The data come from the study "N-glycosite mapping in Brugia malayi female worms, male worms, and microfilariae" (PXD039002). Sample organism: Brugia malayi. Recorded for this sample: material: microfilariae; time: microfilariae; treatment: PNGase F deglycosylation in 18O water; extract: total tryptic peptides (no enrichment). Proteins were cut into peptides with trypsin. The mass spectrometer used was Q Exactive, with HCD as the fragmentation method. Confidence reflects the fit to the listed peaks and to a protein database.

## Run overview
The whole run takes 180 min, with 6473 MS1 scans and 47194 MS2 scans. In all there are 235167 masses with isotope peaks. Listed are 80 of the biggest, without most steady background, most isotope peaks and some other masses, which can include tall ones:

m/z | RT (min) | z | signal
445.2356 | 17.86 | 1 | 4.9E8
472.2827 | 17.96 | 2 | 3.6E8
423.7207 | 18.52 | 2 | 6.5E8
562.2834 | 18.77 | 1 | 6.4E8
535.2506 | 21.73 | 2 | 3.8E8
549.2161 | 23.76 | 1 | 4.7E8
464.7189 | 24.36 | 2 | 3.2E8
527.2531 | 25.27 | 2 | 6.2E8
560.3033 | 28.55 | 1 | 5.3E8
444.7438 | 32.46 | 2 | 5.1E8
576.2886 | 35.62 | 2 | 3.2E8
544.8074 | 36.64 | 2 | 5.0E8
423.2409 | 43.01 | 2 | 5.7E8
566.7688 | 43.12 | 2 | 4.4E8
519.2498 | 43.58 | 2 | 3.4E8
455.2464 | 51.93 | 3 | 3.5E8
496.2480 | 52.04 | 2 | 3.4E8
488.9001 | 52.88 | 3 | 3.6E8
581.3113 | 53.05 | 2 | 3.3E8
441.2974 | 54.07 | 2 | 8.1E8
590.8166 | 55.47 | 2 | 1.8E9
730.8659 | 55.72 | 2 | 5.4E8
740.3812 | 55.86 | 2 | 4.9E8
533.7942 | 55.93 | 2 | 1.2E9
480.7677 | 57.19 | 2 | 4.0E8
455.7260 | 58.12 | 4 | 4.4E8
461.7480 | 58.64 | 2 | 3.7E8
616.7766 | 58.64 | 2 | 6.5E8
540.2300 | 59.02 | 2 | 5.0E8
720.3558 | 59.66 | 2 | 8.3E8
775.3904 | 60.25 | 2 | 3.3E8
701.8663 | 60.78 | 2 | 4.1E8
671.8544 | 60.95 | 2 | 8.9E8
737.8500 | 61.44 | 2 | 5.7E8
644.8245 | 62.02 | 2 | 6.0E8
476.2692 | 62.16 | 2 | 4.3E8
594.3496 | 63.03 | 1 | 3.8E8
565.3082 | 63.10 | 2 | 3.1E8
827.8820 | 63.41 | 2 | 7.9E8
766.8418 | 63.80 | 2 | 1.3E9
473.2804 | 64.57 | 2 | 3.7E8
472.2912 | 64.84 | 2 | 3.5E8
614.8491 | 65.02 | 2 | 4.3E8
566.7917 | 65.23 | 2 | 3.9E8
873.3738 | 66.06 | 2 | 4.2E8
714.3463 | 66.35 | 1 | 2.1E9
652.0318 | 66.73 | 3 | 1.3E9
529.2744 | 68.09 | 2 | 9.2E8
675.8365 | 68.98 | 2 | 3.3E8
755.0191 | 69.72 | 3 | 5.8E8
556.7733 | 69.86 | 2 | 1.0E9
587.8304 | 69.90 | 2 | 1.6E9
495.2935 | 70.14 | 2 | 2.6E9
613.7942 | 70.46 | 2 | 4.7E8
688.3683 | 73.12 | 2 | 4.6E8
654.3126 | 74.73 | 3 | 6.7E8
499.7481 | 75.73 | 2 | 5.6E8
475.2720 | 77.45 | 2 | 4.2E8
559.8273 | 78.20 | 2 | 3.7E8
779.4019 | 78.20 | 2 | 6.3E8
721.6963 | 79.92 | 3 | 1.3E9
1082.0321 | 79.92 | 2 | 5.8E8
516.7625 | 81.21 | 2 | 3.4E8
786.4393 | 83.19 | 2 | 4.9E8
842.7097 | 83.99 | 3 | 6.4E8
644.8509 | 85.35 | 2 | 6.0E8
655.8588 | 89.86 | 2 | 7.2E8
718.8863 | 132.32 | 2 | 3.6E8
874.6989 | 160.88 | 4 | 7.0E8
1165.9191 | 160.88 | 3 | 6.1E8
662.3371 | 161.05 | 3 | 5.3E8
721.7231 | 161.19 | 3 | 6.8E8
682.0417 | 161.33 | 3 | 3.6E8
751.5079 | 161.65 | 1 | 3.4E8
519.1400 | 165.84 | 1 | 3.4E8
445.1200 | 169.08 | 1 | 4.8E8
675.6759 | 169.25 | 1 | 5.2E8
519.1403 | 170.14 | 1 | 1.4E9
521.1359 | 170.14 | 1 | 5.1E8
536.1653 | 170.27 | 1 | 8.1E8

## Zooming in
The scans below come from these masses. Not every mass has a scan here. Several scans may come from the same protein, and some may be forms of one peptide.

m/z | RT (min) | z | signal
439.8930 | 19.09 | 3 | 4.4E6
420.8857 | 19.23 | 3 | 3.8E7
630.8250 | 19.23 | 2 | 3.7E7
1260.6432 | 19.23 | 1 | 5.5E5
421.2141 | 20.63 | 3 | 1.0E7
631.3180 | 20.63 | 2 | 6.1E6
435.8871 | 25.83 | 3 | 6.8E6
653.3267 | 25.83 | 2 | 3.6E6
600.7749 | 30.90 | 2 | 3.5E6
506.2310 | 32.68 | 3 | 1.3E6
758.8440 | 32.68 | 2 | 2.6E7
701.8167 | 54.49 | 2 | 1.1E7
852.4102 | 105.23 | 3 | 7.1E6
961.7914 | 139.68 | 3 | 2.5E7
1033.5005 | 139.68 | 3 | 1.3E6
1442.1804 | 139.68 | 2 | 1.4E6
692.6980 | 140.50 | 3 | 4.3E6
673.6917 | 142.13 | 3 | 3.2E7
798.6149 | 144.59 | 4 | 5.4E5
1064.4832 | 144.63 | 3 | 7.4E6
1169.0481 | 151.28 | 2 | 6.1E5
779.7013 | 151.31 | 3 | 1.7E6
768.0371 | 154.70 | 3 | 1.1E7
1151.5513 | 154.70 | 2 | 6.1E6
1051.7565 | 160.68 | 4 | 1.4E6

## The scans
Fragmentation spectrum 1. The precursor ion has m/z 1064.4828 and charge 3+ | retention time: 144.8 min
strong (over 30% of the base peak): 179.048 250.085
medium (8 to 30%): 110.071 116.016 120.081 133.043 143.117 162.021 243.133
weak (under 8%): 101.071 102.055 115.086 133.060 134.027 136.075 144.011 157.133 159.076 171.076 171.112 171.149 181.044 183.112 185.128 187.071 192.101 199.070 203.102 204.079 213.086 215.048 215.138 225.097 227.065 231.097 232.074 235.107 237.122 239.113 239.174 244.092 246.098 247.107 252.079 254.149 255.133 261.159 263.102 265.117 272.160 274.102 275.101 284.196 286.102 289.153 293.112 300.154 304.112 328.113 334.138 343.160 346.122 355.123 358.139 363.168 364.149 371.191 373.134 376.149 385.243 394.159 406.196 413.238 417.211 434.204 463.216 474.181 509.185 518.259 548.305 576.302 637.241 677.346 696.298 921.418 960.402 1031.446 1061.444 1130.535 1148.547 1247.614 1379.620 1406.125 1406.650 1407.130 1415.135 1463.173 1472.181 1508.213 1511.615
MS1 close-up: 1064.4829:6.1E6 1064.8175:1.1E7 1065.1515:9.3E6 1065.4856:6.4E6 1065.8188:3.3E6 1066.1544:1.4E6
Assignment: GILEYTEDQVVSTDFTGDTHSSIFDALAC[Carbamidomethyl]
Conf.: 0.90
Assignments:
179.048,y1
250.085,y2
363.168,y3
434.204,y4
696.298,y6
171.112,b2
284.196,b3
413.238,b4
576.302,b5
677.346,b6
921.418,b8
1148.547,b10
1247.614,b11
1379.620,b25 2+
1415.135,b26 2+
232.074,y2-H2O
1130.535,b10-H2O
1406.125,b26-H2O 2+
1463.173,b27-NH3 2+
143.117,a2
385.243,a4
548.305,a5
157.133,internal AL-CO
159.076,internal TG
185.128,internal AL
187.071,internal DA
203.102,internal TE-CO
213.086,internal TE-H2O
215.138,internal LE-CO
225.097,internal HS
231.097,internal TE
235.107,internal DF-CO
237.122,internal YT-CO
239.113,internal TH
243.133,internal LE
244.092,internal DQ
247.107,internal YT-H2O
261.159,internal IF
263.102,internal DF
265.117,internal YT
274.102,internal TGD
275.101,internal EY-H2O
286.102,internal STD-H2O
293.112,internal EY
300.154,internal DAL
304.112,internal STD
328.113,internal TED-H2O
334.138,internal FDA
343.160,internal DQV
346.122,internal TED
355.123,internal EDQ-H2O
364.149,internal TDF
371.191,internal DALA
373.134,internal EDQ
376.149,internal EYT-H2O
394.159,internal EYT
406.196,internal LEY
463.216,internal SIFD
474.181,internal TEDQ
509.185,internal YTED
101.071,imm(Q)
102.055,imm(E)
110.071,imm(H)
120.081,imm(F)
133.043,imm(C(cam))
136.075,imm(Y)

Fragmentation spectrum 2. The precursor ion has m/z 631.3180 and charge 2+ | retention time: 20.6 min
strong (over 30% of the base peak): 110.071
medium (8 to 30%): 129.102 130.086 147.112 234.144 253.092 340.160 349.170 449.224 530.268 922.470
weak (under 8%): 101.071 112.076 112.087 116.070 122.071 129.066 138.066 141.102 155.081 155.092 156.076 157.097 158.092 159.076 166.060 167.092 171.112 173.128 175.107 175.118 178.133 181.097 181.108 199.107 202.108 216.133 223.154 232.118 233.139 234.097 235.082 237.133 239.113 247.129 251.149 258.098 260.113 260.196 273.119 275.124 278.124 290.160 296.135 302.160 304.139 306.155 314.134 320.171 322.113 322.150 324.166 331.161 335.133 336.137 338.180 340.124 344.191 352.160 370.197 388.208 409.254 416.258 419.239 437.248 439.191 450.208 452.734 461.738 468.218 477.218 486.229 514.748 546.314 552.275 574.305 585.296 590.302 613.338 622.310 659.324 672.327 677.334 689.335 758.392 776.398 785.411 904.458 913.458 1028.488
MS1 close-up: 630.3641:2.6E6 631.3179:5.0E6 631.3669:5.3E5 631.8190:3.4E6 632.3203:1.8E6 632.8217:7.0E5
Assignment: TTHHISVHN[Deamidated]SK
Conf.: 0.99
Assignments:
147.112,y1
234.144,y2
349.170,y3
486.229,y4
585.296,y5
672.327,y6
785.411,y7
922.470,y8
461.738,y8 2+
530.268,y9 2+
340.160,b3
477.218,b4
590.302,b5
677.334,b6
776.398,b7
913.458,b8
1028.488,b9
514.748,b9 2+
129.102,y1-H2O
130.086,y1-NH3
216.133,y2-H2O
331.161,y3-H2O
468.218,y4-H2O
904.458,y8-H2O
452.734,y8-H2O 2+
322.150,b3-H2O
659.324,b6-H2O
758.392,b7-H2O
175.107,a2
449.224,a4
622.310,precursor-H2O 2+
223.154,internal HI-CO
237.133,internal VH
239.113,internal TH
247.129,internal HH-CO
251.149,internal HI
253.092,internal HN[Deamidated]
275.124,internal HH
306.155,internal SVH-H2O
320.171,internal HIS-H2O
322.113,internal HN[Deamidated]S-H2O
324.166,internal SVH
338.180,internal HIS
340.124,internal HN[Deamidated]S
352.160,internal VHN[Deamidated]
388.208,internal HHI
437.248,internal HISV
439.191,internal SVHN[Deamidated]
110.071,imm(H)

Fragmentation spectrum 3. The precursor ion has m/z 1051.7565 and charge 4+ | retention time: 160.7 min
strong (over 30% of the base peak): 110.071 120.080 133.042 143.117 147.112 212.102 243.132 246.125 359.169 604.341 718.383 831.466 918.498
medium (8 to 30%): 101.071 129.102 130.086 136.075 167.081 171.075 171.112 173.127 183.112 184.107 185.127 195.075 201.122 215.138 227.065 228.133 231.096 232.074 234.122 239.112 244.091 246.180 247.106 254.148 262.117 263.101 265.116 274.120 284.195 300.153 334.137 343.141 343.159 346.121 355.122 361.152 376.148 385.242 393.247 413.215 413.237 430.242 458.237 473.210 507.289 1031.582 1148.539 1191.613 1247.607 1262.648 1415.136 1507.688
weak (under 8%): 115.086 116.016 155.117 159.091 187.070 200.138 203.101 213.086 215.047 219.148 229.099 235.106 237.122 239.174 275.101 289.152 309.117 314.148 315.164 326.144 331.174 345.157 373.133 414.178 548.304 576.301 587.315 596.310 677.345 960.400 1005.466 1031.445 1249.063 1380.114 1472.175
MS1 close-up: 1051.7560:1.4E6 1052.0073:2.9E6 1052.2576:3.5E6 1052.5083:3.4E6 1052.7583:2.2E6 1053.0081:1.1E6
Against scan 1, the neutral mass is about 1012.57 Da heavier. The peaks in common include that scan's b2, b3, b4, b5, b6, b10, b11 and b26 2+. Shifted by that mass: that scan's y1 to 1191.613 (y10 here), y2 to 1262.648 (y11 here).
Assignment: GILEYTEDQVVSTDFTGDTHSSIFDALAC[Carbamidomethyl]ISLNPNFVK
Conf.: 0.99
Assignments:
147.112,y1
246.180,y2
393.247,y3
507.289,y4
254.148,y4 2+
604.341,y5
718.383,y6
831.466,y7
918.498,y8
1031.582,y9
1191.613,y10
596.310,y10 2+
1262.648,y11
171.112,b2
284.195,b3
413.237,b4
576.301,b5
677.345,b6
1148.539,b10
1247.607,b11
1415.136,b26 2+
129.102,y1-H2O
130.086,y1-NH3
587.315,y5-NH3
143.117,a2
385.242,a4
548.304,a5
173.127,internal SI-CO
183.112,internal SI-H2O
184.107,internal NP-CO
185.127,internal AL
187.070,internal DA
200.138,internal QV-CO
201.122,internal SI
203.101,internal TE-CO
212.102,internal NP
213.086,internal TE-H2O
215.138,internal LE-CO
228.133,internal QV
231.096,internal TE
232.074,internal AC[Carbamidomethyl]
234.122,internal NF-CO
235.106,internal DF-CO
237.122,internal YT-CO
239.112,internal TH
243.132,internal LE
244.091,internal DQ
246.125,internal C[Carbamidomethyl]I-CO
247.106,internal YT-H2O
262.117,internal NF
263.101,internal DF
265.116,internal YT
274.120,internal C[Carbamidomethyl]I
300.153,internal DAL
315.164,internal SLN
326.144,internal THS
334.137,internal FDA
343.141,internal C[Carbamidomethyl]IS-H2O
343.159,internal DQV
345.157,internal LAC[Carbamidomethyl]
346.121,internal TED
355.122,internal EDQ-H2O
359.169,internal PNF
361.152,internal C[Carbamidomethyl]IS
373.133,internal EDQ
458.237,internal LAC[Carbamidomethyl]I
473.210,internal NPNF
101.071,imm(Q)
110.071,imm(H)
120.080,imm(F)
133.042,imm(C(cam))
136.075,imm(Y)

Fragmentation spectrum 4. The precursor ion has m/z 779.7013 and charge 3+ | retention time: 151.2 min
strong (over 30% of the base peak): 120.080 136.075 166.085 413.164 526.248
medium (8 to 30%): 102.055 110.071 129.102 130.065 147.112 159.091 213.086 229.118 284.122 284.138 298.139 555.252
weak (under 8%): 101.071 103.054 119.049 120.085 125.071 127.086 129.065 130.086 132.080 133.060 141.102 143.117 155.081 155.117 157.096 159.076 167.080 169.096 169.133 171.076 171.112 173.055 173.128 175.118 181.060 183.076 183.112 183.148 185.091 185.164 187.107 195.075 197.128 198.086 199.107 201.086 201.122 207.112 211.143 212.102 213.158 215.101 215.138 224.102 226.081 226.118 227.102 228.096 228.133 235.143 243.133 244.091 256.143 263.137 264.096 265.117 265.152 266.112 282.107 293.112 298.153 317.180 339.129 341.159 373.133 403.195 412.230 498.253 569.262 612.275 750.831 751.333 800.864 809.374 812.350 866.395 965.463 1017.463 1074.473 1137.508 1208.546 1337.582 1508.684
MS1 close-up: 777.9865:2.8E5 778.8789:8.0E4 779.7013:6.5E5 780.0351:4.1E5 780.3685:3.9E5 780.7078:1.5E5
Assignment: DPAEIPWGVDGAEYVVESTGVF
Conf.: 0.99
Assignments:
166.085,y1
265.152,y2
213.086,b2
284.122,b3
413.164,b4
526.248,b5
809.374,b7
866.395,b8
965.463,b9
1137.508,b11
1208.546,b12
1337.582,b13
195.075,b2-H2O
266.112,b3-H2O
185.091,a2
498.253,a5
101.071,internal GA-CO
129.065,internal GA
129.102,internal GV-CO
141.102,internal PA-CO
157.096,internal GV
159.076,internal TG
169.096,internal PA
173.055,internal DG
183.076,internal AE-H2O
183.148,internal IP-CO
187.107,internal VD-CO
201.086,internal AE
201.122,internal VE-CO
211.143,internal IP
215.101,internal VD
215.138,internal EI-CO
229.118,internal VE
235.143,internal YV-CO
243.133,internal EI
244.091,internal DGA
256.143,internal PW-CO
263.137,internal YV
265.117,internal EY-CO
284.138,internal PW
293.112,internal EY
298.139,internal PAE
341.159,internal PWG
373.133,internal DGAE
555.252,internal PWGVD
612.275,internal PWGVDG
102.055,imm(E)
120.080,imm(F)
136.075,imm(Y)
159.091,imm(W)

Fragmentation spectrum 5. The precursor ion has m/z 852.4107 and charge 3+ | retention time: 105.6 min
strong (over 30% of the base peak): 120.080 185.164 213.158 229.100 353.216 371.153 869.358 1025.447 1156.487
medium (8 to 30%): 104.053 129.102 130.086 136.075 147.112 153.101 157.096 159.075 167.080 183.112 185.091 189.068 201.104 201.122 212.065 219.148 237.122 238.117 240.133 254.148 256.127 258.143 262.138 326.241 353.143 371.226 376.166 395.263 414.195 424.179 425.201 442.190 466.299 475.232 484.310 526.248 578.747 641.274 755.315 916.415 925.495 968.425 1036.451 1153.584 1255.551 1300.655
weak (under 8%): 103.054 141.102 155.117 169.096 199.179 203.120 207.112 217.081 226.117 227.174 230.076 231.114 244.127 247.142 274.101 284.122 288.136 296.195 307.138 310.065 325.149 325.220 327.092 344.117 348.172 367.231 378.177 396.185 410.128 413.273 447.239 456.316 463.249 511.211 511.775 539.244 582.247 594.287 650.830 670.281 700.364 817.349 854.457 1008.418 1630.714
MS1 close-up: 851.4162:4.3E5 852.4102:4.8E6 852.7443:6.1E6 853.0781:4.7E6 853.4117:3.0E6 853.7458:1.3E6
Assignment: VIISAPSADAPMFVMGVNNDTYDK
Conf.: 0.99
Assignments:
147.112,y1
262.138,y2
425.201,y3
526.248,y4
641.274,y5
755.315,y6
869.358,y7
968.425,y8
1025.447,y9
1156.487,y10
578.747,y10 2+
1255.551,y11
1630.714,y14
1036.451,y19 2+
213.158,b2
326.241,b3
413.273,b4
484.310,b5
854.457,b9
925.495,b10
1153.584,b12
1300.655,b13
129.102,y1-H2O
130.086,y1-NH3
244.127,y2-H2O
1008.418,y9-NH3
395.263,b4-H2O
466.299,b5-H2O
185.164,a2
456.316,a5
141.102,internal AP-CO
157.096,internal GV
159.075,internal SA
167.080,internal PS-H2O
169.096,internal AP
183.112,internal IS-H2O
185.091,internal PS
189.068,internal MG
199.179,internal II-CO
201.104,internal PM-CO
201.122,internal IS
203.120,internal VM-CO
217.081,internal DT
219.148,internal FV-CO
227.174,internal II
229.100,internal PM
230.076,internal ND
231.114,internal VM
238.117,internal SAP-H2O
247.142,internal FV
256.127,internal SAP
274.101,internal SAD
284.122,internal DAP
288.136,internal VMG
344.117,internal NND
371.153,internal PSAD
376.166,internal PMF
442.190,internal PSADA
475.232,internal PMFV
539.244,internal PSADAP
104.053,imm(M)
120.080,imm(F)
136.075,imm(Y)

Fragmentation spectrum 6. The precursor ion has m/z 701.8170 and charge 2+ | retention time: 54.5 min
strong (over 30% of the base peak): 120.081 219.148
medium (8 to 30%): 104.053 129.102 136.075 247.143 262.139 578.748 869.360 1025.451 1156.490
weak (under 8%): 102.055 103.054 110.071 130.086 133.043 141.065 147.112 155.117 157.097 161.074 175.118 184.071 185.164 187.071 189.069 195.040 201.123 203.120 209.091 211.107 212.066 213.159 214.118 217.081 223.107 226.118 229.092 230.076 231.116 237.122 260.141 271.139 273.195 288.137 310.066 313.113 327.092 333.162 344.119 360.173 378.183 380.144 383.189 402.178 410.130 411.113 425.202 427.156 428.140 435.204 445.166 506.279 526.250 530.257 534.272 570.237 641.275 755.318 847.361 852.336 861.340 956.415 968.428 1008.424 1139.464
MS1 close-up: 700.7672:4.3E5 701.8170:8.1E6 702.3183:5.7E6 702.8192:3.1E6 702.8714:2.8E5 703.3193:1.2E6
Relative to scan 5, this peptide measures about 1152.59 Da lighter. Recurring here: that scan's y4, y5, y6, y7, y8, y9, y10 and y10 2+.
Assignment: FVMGVNNDTYDK
Conf.: 0.99
Assignments:
147.112,y1
262.139,y2
425.202,y3
526.250,y4
641.275,y5
755.318,y6
869.360,y7
968.428,y8
1025.451,y9
1156.490,y10
578.748,y10 2+
247.143,b2
378.183,b3
435.204,b4
534.272,b5
129.102,y1-H2O
130.086,y1-NH3
852.336,y7-NH3
1008.424,y9-NH3
1139.464,y10-NH3
570.237,y10-NH3 2+
360.173,b3-H2O
219.148,a2
506.279,a5
157.097,internal GV
161.074,internal MG-CO
189.069,internal MG
203.120,internal VM-CO
214.118,internal VN
217.081,internal DT
229.092,internal NN
230.076,internal ND
231.116,internal VM
271.139,internal GVN
288.137,internal VMG
344.119,internal NND
380.144,internal DTY
402.178,internal MGVN
445.166,internal NNDT
104.053,imm(M)
120.081,imm(F)
136.075,imm(Y)

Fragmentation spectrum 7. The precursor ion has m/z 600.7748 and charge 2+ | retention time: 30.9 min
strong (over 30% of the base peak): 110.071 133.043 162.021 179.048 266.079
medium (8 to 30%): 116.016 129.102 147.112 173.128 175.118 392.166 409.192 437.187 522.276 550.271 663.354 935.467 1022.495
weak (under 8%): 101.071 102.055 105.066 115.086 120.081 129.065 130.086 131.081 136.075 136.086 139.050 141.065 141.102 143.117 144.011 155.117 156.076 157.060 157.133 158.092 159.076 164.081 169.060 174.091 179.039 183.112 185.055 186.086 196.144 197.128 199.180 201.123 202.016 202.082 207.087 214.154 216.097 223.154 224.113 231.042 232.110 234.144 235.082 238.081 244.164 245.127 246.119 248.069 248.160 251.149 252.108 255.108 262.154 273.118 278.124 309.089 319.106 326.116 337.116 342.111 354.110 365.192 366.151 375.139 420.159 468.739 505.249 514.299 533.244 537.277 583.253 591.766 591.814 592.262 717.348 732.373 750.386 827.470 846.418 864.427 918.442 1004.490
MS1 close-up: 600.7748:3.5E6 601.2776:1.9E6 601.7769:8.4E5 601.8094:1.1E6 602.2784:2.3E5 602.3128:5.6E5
Assignment: ANNHIISNASC[Carbamidomethyl]
Conf.: 0.99
Assignments:
179.048,y1
266.079,y2
337.116,y3
186.086,b2
437.187,b4
550.271,b5
663.354,b6
750.386,b7
864.427,b8
935.467,b9
1022.495,b10
248.069,y2-H2O
319.106,y3-H2O
169.060,b2-NH3
420.159,b4-NH3
533.244,b5-NH3
732.373,b7-H2O
846.418,b8-H2O
918.442,b9-NH3
1004.490,b10-H2O
158.092,a2
409.192,a4
522.276,a5
591.766,precursor-H2O 2+
592.262,precursor-NH3 2+
131.081,internal AS-CO
141.065,internal AS-H2O
159.076,internal AS
173.128,internal IS-CO
183.112,internal IS-H2O
201.123,internal IS
202.082,internal SN
223.154,internal HI-CO
224.113,internal NH-CO
251.149,internal HI
252.108,internal NH
255.108,internal SNA-H2O
273.118,internal SNA
365.192,internal NHI
366.151,internal NNH
110.071,imm(H)
133.043,imm(C(cam))

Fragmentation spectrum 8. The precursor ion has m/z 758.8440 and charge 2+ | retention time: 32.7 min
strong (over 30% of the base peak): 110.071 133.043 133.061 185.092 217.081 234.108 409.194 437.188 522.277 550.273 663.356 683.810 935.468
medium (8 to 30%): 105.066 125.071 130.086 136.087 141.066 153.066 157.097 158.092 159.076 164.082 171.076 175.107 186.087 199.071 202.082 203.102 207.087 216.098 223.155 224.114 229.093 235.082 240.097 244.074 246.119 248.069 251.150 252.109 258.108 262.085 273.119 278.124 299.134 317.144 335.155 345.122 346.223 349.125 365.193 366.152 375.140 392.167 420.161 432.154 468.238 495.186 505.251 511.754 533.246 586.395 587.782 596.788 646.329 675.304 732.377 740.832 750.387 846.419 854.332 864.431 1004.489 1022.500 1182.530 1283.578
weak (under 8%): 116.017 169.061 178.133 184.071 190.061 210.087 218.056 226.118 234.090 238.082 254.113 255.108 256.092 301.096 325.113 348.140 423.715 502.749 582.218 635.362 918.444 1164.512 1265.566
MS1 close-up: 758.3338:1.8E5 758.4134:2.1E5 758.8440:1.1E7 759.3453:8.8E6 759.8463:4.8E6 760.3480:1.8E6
Compared with scan 7, this peptide measures about 316.14 Da heavier. Recurring here: that scan's b2, b4, b5, b6, b7, b8, b9 and b10. Moved by the same mass: that scan's y1 to 495.186 (y4 here), y2 to 582.218 (y5 here).
Assignment: ANNHIISNASC[Carbamidomethyl]TTN
Conf.: 0.99
Assignments:
133.061,y1
234.108,y2
335.155,y3
495.186,y4
582.218,y5
854.332,y8
186.087,b2
437.188,b4
550.273,b5
663.356,b6
750.387,b7
864.431,b8
935.468,b9
468.238,b9 2+
1022.500,b10
511.754,b10 2+
1182.530,b11
1283.578,b12
216.098,y2-H2O
217.081,y2-NH3
317.144,y3-H2O
169.061,b2-NH3
420.161,b4-NH3
533.246,b5-NH3
646.329,b6-NH3
732.377,b7-H2O
846.419,b8-H2O
423.715,b8-H2O 2+
918.444,b9-NH3
1004.489,b10-H2O
502.749,b10-H2O 2+
1164.512,b11-H2O
1265.566,b12-H2O
683.810,b13-H2O 2+
158.092,a2
409.194,a4
522.277,a5
635.362,a6
141.066,internal AS-H2O
159.076,internal AS
175.107,internal TT-CO
184.071,internal SN-H2O
185.092,internal TT-H2O
202.082,internal SN
203.102,internal TT
223.155,internal HI-CO
224.114,internal NH-CO
229.093,internal NN
234.090,internal C[Carbamidomethyl]T-CO
244.074,internal C[Carbamidomethyl]T-H2O
248.069,internal SC[Carbamidomethyl]
251.150,internal HI
252.109,internal NH
255.108,internal SNA-H2O
262.085,internal C[Carbamidomethyl]T
273.119,internal SNA
365.193,internal NHI
366.152,internal NNH
110.071,imm(H)
133.043,imm(C(cam))

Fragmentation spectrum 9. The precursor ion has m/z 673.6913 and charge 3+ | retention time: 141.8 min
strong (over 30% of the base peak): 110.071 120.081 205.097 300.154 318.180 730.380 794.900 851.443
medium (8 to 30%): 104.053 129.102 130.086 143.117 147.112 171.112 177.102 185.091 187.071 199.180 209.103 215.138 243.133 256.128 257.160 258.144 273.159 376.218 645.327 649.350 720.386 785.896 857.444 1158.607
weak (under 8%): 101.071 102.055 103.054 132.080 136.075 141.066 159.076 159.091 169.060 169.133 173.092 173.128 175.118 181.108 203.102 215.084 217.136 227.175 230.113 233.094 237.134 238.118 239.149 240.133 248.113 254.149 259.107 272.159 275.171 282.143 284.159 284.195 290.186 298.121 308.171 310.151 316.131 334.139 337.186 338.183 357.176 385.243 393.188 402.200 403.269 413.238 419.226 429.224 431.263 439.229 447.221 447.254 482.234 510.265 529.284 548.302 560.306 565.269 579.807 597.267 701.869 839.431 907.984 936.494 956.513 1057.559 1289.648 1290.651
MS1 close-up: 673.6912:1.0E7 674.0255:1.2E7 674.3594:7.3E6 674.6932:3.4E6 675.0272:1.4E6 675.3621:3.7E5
Assignment: FGIIEGLMTTVHATTATQK
Conf.: 0.99
Assignments:
147.112,y1
275.171,y2
376.218,y3
447.254,y4
548.302,y5
649.350,y6
720.386,y7
857.444,y8
429.224,y8 2+
956.513,y9
1057.559,y10
529.284,y10 2+
1158.607,y11
579.807,y11 2+
1289.648,y12
645.327,y12 2+
701.869,y13 2+
730.380,y14 2+
794.900,y15 2+
851.443,y16 2+
907.984,y17 2+
936.494,y18 2+
205.097,b2
318.180,b3
431.263,b4
560.306,b5
129.102,y1-H2O
130.086,y1-NH3
257.160,y2-H2O
258.144,y2-NH3
839.431,y8-H2O
785.896,y15-H2O 2+
177.102,a2
290.186,a3
403.269,a4
143.117,internal GI-CO
159.076,internal EG-CO
169.060,internal EG-H2O
171.112,internal GI
173.092,internal AT
181.108,internal HA-CO
185.091,internal TT-H2O
187.071,internal EG
199.180,internal II-CO
203.102,internal TT
209.103,internal HA
215.084,internal MT-H2O
215.138,internal IE-CO
227.175,internal II
230.113,internal TQ
233.094,internal MT
237.134,internal VH
243.133,internal IE
282.143,internal IEG-H2O
284.195,internal GII
300.154,internal IEG
308.171,internal VHA
310.151,internal HAT
316.131,internal MTT-H2O
334.139,internal MTT
338.183,internal TVH
402.200,internal TATQ
413.238,internal GIIE
439.229,internal TTVH
101.071,imm(Q)
102.055,imm(E)
104.053,imm(M)
110.071,imm(H)
120.081,imm(F)
1290.651,y12 isotope

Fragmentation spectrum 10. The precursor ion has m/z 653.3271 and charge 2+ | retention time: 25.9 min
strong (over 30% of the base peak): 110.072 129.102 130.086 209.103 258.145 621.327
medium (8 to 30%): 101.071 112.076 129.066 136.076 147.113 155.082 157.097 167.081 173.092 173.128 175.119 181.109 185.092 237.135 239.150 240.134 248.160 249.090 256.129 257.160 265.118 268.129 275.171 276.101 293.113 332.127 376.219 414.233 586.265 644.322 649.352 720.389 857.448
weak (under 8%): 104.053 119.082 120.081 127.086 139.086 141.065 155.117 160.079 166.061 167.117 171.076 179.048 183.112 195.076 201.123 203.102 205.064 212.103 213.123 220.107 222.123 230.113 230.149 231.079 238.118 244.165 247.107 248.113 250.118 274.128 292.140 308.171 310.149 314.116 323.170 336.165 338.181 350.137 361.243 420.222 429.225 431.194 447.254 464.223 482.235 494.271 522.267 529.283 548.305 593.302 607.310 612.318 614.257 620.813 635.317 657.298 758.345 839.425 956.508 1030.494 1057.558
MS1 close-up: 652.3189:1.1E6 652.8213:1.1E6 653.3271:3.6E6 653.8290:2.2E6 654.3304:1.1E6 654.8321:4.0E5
Relative to scan 9, this peptide measures about 713.41 Da lighter. Shared peaks include that scan's y5, y6, y7, y8, y8 2+, y9, y10 and y10 2+.
Assignment: M[Oxidation]TTVHATTATQK
Conf.: 0.99
Assignments:
147.113,y1
275.171,y2
376.219,y3
447.254,y4
548.305,y5
649.352,y6
720.389,y7
857.448,y8
429.225,y8 2+
956.508,y9
1057.558,y10
529.283,y10 2+
249.090,b2
350.137,b3
586.265,b5
657.298,b6
758.345,b7
129.102,y1-H2O
130.086,y1-NH3
257.160,y2-H2O
258.145,y2-NH3
839.425,y8-H2O
420.222,y8-H2O 2+
185.092,b2-CH4SO
231.079,b2-H2O
332.127,b3-H2O
431.194,b4-H2O
522.267,b5-CH4SO
593.302,b6-CH4SO
621.327,precursor-CH4SO 2+
644.322,precursor-H2O 2+
292.140,internal HAT-H2O
308.171,internal VHA
310.149,internal HAT
338.181,internal TVH
101.071,imm(Q)
104.053,imm(M)
110.072,imm(H)

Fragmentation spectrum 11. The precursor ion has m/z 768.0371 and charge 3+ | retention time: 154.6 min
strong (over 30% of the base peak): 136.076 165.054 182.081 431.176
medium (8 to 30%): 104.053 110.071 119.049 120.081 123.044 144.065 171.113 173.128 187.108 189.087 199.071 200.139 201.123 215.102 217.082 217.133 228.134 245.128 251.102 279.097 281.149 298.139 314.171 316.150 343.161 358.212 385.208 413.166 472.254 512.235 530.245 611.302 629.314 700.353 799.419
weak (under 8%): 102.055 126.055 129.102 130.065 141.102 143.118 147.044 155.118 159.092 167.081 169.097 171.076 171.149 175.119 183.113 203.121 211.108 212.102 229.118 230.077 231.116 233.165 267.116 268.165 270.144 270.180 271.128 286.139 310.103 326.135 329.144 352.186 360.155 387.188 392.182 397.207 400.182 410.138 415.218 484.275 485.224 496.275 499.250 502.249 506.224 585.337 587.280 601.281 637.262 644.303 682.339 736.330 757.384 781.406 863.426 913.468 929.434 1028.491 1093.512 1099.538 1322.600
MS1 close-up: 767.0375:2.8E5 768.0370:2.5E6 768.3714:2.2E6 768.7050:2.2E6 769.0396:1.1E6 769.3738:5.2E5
Assignment: DTVDVVAVNDPFINIDYMVY
Conf.: 0.99
Assignments:
182.081,y1
281.149,y2
217.082,b2
316.150,b3
431.176,b4
530.245,b5
629.314,b6
700.353,b7
799.419,b8
913.468,b9
1028.491,b10
199.071,b2-H2O
298.139,b3-H2O
413.166,b4-H2O
512.235,b5-H2O
611.302,b6-H2O
682.339,b7-H2O
781.406,b8-H2O
189.087,a2
502.249,a5
143.118,internal VA-CO
171.113,internal VA
173.128,internal TV-CO
183.113,internal TV-H2O
187.108,internal VD-CO
200.139,internal IN-CO
201.123,internal TV
203.121,internal MV-CO
215.102,internal VD
217.133,internal PF-CO
228.134,internal IN
229.118,internal ID
230.077,internal ND
231.116,internal MV
245.128,internal PF
251.102,internal DY-CO
270.180,internal VVA
279.097,internal DY
314.171,internal VDV
329.144,internal VND
343.161,internal NID
358.212,internal PFI
360.155,internal DPF
385.208,internal DVVA
392.182,internal IDY
400.182,internal AVND
410.138,internal DYM
415.218,internal TVDV
472.254,internal PFIN
506.224,internal NIDY
585.337,internal PFINI
104.053,imm(M)
120.081,imm(F)
136.076,imm(Y)

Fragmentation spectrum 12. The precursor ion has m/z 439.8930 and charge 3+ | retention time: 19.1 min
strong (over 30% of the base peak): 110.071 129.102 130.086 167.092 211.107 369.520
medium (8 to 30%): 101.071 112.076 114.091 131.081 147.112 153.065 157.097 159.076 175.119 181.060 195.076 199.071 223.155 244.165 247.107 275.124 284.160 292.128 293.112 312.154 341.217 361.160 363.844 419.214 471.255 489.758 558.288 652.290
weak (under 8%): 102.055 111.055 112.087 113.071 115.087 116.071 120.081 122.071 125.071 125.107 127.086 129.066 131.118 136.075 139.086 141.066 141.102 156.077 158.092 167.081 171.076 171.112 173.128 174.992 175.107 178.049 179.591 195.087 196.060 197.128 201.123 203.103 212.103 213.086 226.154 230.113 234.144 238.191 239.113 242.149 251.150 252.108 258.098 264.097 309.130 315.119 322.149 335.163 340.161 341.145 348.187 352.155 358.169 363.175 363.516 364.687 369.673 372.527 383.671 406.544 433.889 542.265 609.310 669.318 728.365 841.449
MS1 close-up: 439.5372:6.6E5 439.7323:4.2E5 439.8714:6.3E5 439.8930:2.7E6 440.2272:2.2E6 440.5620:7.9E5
Relative to scan 2, this peptide measures about 56.04 Da heavier. Shared peaks include that scan's b3, y1 and y2. Moved by the same mass, divided by the ion's charge: scan 2's y4 to 542.265, y6 to 728.365, y7 to 841.449, y8 2+ to 489.758, y9 2+ to 558.288.
Assignment: TTHHISVH[Carbamidomethyl]NSK
Conf.: 0.90
Assignments:
147.112,y1
234.144,y2
348.187,y3
542.265,y4
728.365,y6
364.687,y6 2+
841.449,y7
489.758,y8 2+
558.288,y9 2+
372.527,y9 3+
203.103,b2
340.161,b3
239.113,b4 2+
129.102,y1-H2O
130.086,y1-NH3
322.149,b3-H2O
175.107,a2
433.889,precursor-H2O 3+
110.071,imm(H)

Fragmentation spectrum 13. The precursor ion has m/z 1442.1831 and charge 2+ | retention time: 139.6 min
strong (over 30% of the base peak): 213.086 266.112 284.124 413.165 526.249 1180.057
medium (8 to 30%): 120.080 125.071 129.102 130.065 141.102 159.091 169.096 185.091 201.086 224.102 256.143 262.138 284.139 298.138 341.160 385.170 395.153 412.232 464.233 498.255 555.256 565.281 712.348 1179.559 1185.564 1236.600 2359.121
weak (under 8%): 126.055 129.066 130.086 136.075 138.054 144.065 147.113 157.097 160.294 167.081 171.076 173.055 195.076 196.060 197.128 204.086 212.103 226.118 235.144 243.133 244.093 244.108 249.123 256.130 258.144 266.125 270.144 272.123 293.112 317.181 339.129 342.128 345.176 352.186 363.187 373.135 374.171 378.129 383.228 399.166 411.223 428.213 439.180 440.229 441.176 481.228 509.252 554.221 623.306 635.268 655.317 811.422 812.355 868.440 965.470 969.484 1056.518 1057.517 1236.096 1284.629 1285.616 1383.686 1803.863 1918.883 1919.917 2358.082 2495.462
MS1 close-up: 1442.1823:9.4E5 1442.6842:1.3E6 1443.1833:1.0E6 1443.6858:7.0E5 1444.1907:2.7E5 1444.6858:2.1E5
Against scan 4, this peptide measures about 546.27 Da heavier. Shared peaks include that scan's b2, b3, b4, b5 and b9. Moved by the same mass: that scan's y1 to 712.348 (y6 here), y2 to 811.422 (y7 here).
Assignment: DPAEIPWGVDGAEYVVESTGVFTTTDK
Conf.: 0.99
Assignments:
147.113,y1
262.138,y2
363.187,y3
464.233,y4
565.281,y5
712.348,y6
811.422,y7
868.440,y8
969.484,y9
1056.518,y10
1185.564,y11
1284.629,y12
1383.686,y13
1803.863,y17
1918.883,y18
2358.082,y22
1179.559,y22 2+
1236.096,y23 2+
213.086,b2
284.124,b3
413.165,b4
526.249,b5
623.306,b6
965.470,b9
129.102,y1-H2O
130.086,y1-NH3
345.176,y3-H2O
195.076,b2-H2O
266.112,b3-H2O
395.153,b4-H2O
185.091,a2
256.130,a3
385.170,a4
498.255,a5
129.066,internal GA
141.102,internal PA-CO
157.097,internal GV
169.096,internal PA
173.055,internal DG
201.086,internal AE
243.133,internal EI
244.093,internal DGA
244.108,internal WG
249.123,internal FT
256.143,internal PW-CO
258.144,internal TGV
272.123,internal GVD
284.139,internal PW
293.112,internal EY
298.138,internal PAE
341.160,internal PWG
373.135,internal DGAE
411.223,internal PAEI
440.229,internal PWGV
555.256,internal PWGVD
120.080,imm(F)
136.075,imm(Y)
159.091,imm(W)
1057.517,y10 isotope
1180.057,y22 2+ isotope
1236.600,y23 2+ isotope

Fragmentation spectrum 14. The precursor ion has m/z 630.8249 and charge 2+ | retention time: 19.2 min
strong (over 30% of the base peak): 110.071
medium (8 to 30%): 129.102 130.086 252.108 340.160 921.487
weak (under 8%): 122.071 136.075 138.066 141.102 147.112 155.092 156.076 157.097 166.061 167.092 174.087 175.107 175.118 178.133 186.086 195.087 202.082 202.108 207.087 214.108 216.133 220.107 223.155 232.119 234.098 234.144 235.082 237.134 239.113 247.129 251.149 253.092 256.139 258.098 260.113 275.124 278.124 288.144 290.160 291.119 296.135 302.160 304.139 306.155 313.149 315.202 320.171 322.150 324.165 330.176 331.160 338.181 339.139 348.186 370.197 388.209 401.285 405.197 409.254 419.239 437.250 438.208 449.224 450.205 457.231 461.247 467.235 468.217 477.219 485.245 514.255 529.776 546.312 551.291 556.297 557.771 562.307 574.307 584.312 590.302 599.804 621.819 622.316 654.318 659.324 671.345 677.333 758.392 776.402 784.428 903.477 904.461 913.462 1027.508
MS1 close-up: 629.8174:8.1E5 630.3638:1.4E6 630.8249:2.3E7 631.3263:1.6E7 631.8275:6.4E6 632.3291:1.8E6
Compared with scan 12, this peptide measures about 57.02 Da lighter. The peaks in common include scan 12's b3, y1, y2 and y3. Moved by the same mass, divided by the ion's charge: scan 12's y4 to 485.245, y6 to 671.345, y7 to 784.428, y8 2+ to 461.247, y9 2+ to 529.776.
Assignment: TTHHISVHNSK
Conf.: 0.99
Assignments:
147.112,y1
234.144,y2
348.186,y3
485.245,y4
584.312,y5
671.345,y6
784.428,y7
921.487,y8
461.247,y8 2+
529.776,y9 2+
340.160,b3
477.219,b4
590.302,b5
677.333,b6
776.402,b7
913.462,b8
457.231,b8 2+
1027.508,b9
514.255,b9 2+
557.771,b10 2+
129.102,y1-H2O
130.086,y1-NH3
216.133,y2-H2O
330.176,y3-H2O
331.160,y3-NH3
467.235,y4-H2O
468.217,y4-NH3
654.318,y6-NH3
903.477,y8-H2O
904.461,y8-NH3
322.150,b3-H2O
659.324,b6-H2O
758.392,b7-H2O
175.107,a2
449.224,a4
562.307,a5
621.819,precursor-H2O 2+
622.316,precursor-NH3 2+
174.087,internal NS-CO
202.082,internal NS
223.155,internal HI-CO
237.134,internal VH
239.113,internal TH
247.129,internal HH-CO
251.149,internal HI
252.108,internal HN
275.124,internal HH
306.155,internal SVH-H2O
320.171,internal HIS-H2O
324.165,internal SVH
338.181,internal HIS
339.139,internal HNS
388.209,internal HHI
437.250,internal HISV
438.208,internal SVHN
110.071,imm(H)

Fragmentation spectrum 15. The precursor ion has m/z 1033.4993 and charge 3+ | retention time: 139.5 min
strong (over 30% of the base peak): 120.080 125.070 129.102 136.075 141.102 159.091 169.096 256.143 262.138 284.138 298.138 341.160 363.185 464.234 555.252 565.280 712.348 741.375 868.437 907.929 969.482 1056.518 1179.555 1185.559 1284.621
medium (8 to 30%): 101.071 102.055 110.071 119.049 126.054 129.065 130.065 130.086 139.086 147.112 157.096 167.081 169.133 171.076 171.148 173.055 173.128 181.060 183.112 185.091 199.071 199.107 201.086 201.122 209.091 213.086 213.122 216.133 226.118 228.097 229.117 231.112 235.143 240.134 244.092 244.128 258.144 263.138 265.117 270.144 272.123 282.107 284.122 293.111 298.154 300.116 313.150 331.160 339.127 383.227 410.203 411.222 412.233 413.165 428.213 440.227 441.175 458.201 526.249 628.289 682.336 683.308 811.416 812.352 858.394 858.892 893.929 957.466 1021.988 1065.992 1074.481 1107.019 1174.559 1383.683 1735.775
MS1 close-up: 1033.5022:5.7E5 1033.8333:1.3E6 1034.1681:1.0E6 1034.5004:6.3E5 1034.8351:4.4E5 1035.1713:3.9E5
Relative to scan 13, the neutral mass is about 215.12 Da heavier. Recurring here: that scan's y7, y8, y9, y10, y11, y12, y13 and y22 2+. Moved by the same mass: scan 13's b2 to 428.213 (b4 here), b4 to 628.289 (b6 here), b5 to 741.375 (b7 here).
Assignment: SKDPAEIPWGVDGAEYVVESTGVFTTTDK
Conf.: 0.99
Assignments:
147.112,y1
262.138,y2
363.185,y3
464.234,y4
565.280,y5
712.348,y6
811.416,y7
868.437,y8
969.482,y9
1056.518,y10
1185.559,y11
1284.621,y12
1383.683,y13
1179.555,y22 2+
216.133,b2
331.160,b3
428.213,b4
628.289,b6
741.375,b7
858.394,b16 2+
907.929,b17 2+
957.466,b18 2+
1021.988,b19 2+
129.102,y1-H2O
130.086,y1-NH3
244.128,y2-H2O
199.107,b2-NH3
313.150,b3-H2O
410.203,b4-H2O
1107.019,b21-H2O 2+
101.071,internal GA-CO
129.065,internal GA
141.102,internal PA-CO
157.096,internal GV
169.096,internal PA
173.055,internal DG
185.091,internal DP-CO
201.086,internal AE
201.122,internal VE-CO
213.086,internal DP
229.117,internal VE
235.143,internal YV-CO
240.134,internal TGV-H2O
244.092,internal DGA
256.143,internal PW-CO
258.144,internal TGV
263.138,internal YV
265.117,internal EY-CO
272.123,internal GVD
284.122,internal DPA
284.138,internal PW
293.111,internal EY
298.138,internal PAE
341.160,internal PWG
411.222,internal PAEI
413.165,internal DPAE
440.227,internal PWGV
458.201,internal WGVD
555.252,internal PWGVD
102.055,imm(E)
120.080,imm(F)
136.075,imm(Y)
159.091,imm(W)
858.892,b16 2+ isotope

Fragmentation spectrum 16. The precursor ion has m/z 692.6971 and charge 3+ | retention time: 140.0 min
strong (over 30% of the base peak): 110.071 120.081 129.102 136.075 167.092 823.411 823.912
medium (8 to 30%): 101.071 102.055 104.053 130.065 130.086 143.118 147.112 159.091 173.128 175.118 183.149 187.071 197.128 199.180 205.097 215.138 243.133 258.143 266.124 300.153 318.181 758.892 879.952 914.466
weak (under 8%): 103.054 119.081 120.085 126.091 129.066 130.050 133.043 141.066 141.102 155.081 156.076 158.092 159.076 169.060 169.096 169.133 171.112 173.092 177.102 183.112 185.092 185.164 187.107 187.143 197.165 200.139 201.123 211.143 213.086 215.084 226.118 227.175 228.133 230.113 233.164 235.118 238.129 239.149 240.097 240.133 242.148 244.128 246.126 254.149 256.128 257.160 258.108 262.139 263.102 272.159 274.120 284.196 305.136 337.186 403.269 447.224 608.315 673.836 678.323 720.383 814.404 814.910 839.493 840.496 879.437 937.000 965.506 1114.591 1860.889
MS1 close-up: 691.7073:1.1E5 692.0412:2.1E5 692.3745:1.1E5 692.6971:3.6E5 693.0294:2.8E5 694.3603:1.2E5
Relative to scan 9, the neutral mass is about 57.02 Da heavier. Shared peaks include that scan's b2, b3, y1 and y7. Shifted by that mass, divided by the ion's charge: scan 9's y8 to 914.466, y10 to 1114.591, y11 2+ to 608.315, y12 2+ to 673.836, y14 2+ to 758.892.
Assignment: FGIIEGLMTTVH[Carbamidomethyl]ATTATQK
Conf.: 0.90
Assignments:
147.112,y1
720.383,y7
914.466,y8
1114.591,y10
608.315,y11 2+
673.836,y12 2+
758.892,y14 2+
823.411,y15 2+
879.952,y16 2+
205.097,b2
318.181,b3
129.102,y1-H2O
130.086,y1-NH3
257.160,y2-H2O
258.143,y2-NH3
814.404,y15-H2O 2+
177.102,a2
284.196,internal GII
300.153,internal IEG
447.224,internal LMTT
101.071,imm(Q)
102.055,imm(E)
104.053,imm(M)
110.071,imm(H)
120.081,imm(F)
814.910,y15-H2O 2+ isotope
823.912,y15 2+ isotope

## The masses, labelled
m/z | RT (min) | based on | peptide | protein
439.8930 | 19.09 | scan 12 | TTHHISVH[Carbamidomethyl]NSK | G3PD
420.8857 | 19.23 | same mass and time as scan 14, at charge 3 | TTHHISVHNSK | G3PD
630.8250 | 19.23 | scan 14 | TTHHISVHNSK | G3PD
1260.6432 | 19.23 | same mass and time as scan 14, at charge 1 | TTHHISVHNSK | G3PD
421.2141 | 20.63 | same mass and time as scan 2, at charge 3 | TTHHISVHN[Deamidated]SK | G3PD
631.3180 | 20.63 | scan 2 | TTHHISVHN[Deamidated]SK | G3PD
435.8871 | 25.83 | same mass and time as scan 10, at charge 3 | M[Oxidation]TTVHATTATQK | G3PD
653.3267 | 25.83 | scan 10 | M[Oxidation]TTVHATTATQK | G3PD
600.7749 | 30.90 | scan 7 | ANNHIISNASC[Carbamidomethyl] | G3PD
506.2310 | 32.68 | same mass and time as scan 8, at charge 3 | ANNHIISNASC[Carbamidomethyl]TTN | G3PD
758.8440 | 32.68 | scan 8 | ANNHIISNASC[Carbamidomethyl]TTN | G3PD
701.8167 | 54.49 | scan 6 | FVMGVNNDTYDK | a variant or close relative of G3PD
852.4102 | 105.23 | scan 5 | VIISAPSADAPMFVMGVNNDTYDK | a variant or close relative of G3PD
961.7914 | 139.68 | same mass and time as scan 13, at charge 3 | DPAEIPWGVDGAEYVVESTGVFTTTDK | G3PD
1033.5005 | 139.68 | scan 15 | SKDPAEIPWGVDGAEYVVESTGVFTTTDK | G3PD
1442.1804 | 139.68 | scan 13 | DPAEIPWGVDGAEYVVESTGVFTTTDK | G3PD
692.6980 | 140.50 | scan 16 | FGIIEGLMTTVH[Carbamidomethyl]ATTATQK | G3PD
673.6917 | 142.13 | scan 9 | FGIIEGLMTTVHATTATQK | G3PD
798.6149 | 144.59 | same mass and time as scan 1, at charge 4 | GILEYTEDQVVSTDFTGDTHSSIFDALAC[Carbamidomethyl] | a variant or close relative of G3PD
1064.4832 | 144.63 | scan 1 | GILEYTEDQVVSTDFTGDTHSSIFDALAC[Carbamidomethyl] | a variant or close relative of G3PD
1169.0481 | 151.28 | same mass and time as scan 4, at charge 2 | DPAEIPWGVDGAEYVVESTGVF | G3PD
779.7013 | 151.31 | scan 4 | DPAEIPWGVDGAEYVVESTGVF | G3PD
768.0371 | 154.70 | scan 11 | DTVDVVAVNDPFINIDYMVY | G3PD
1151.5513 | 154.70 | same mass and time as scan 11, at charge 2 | DTVDVVAVNDPFINIDYMVY | G3PD
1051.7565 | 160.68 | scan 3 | GILEYTEDQVVSTDFTGDTHSSIFDALAC[Carbamidomethyl]ISLNPNFVK | a variant or close relative of G3PD

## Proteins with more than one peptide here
- Scans 1, 2, 3, 4, 5, 6, 7, 8, 9, 10, 11, 12, 13, 14, 15 and 16: 13 peptides of Glyceraldehyde-3-phosphate dehydrogenase (G3PD, P48812) or of its close relatives.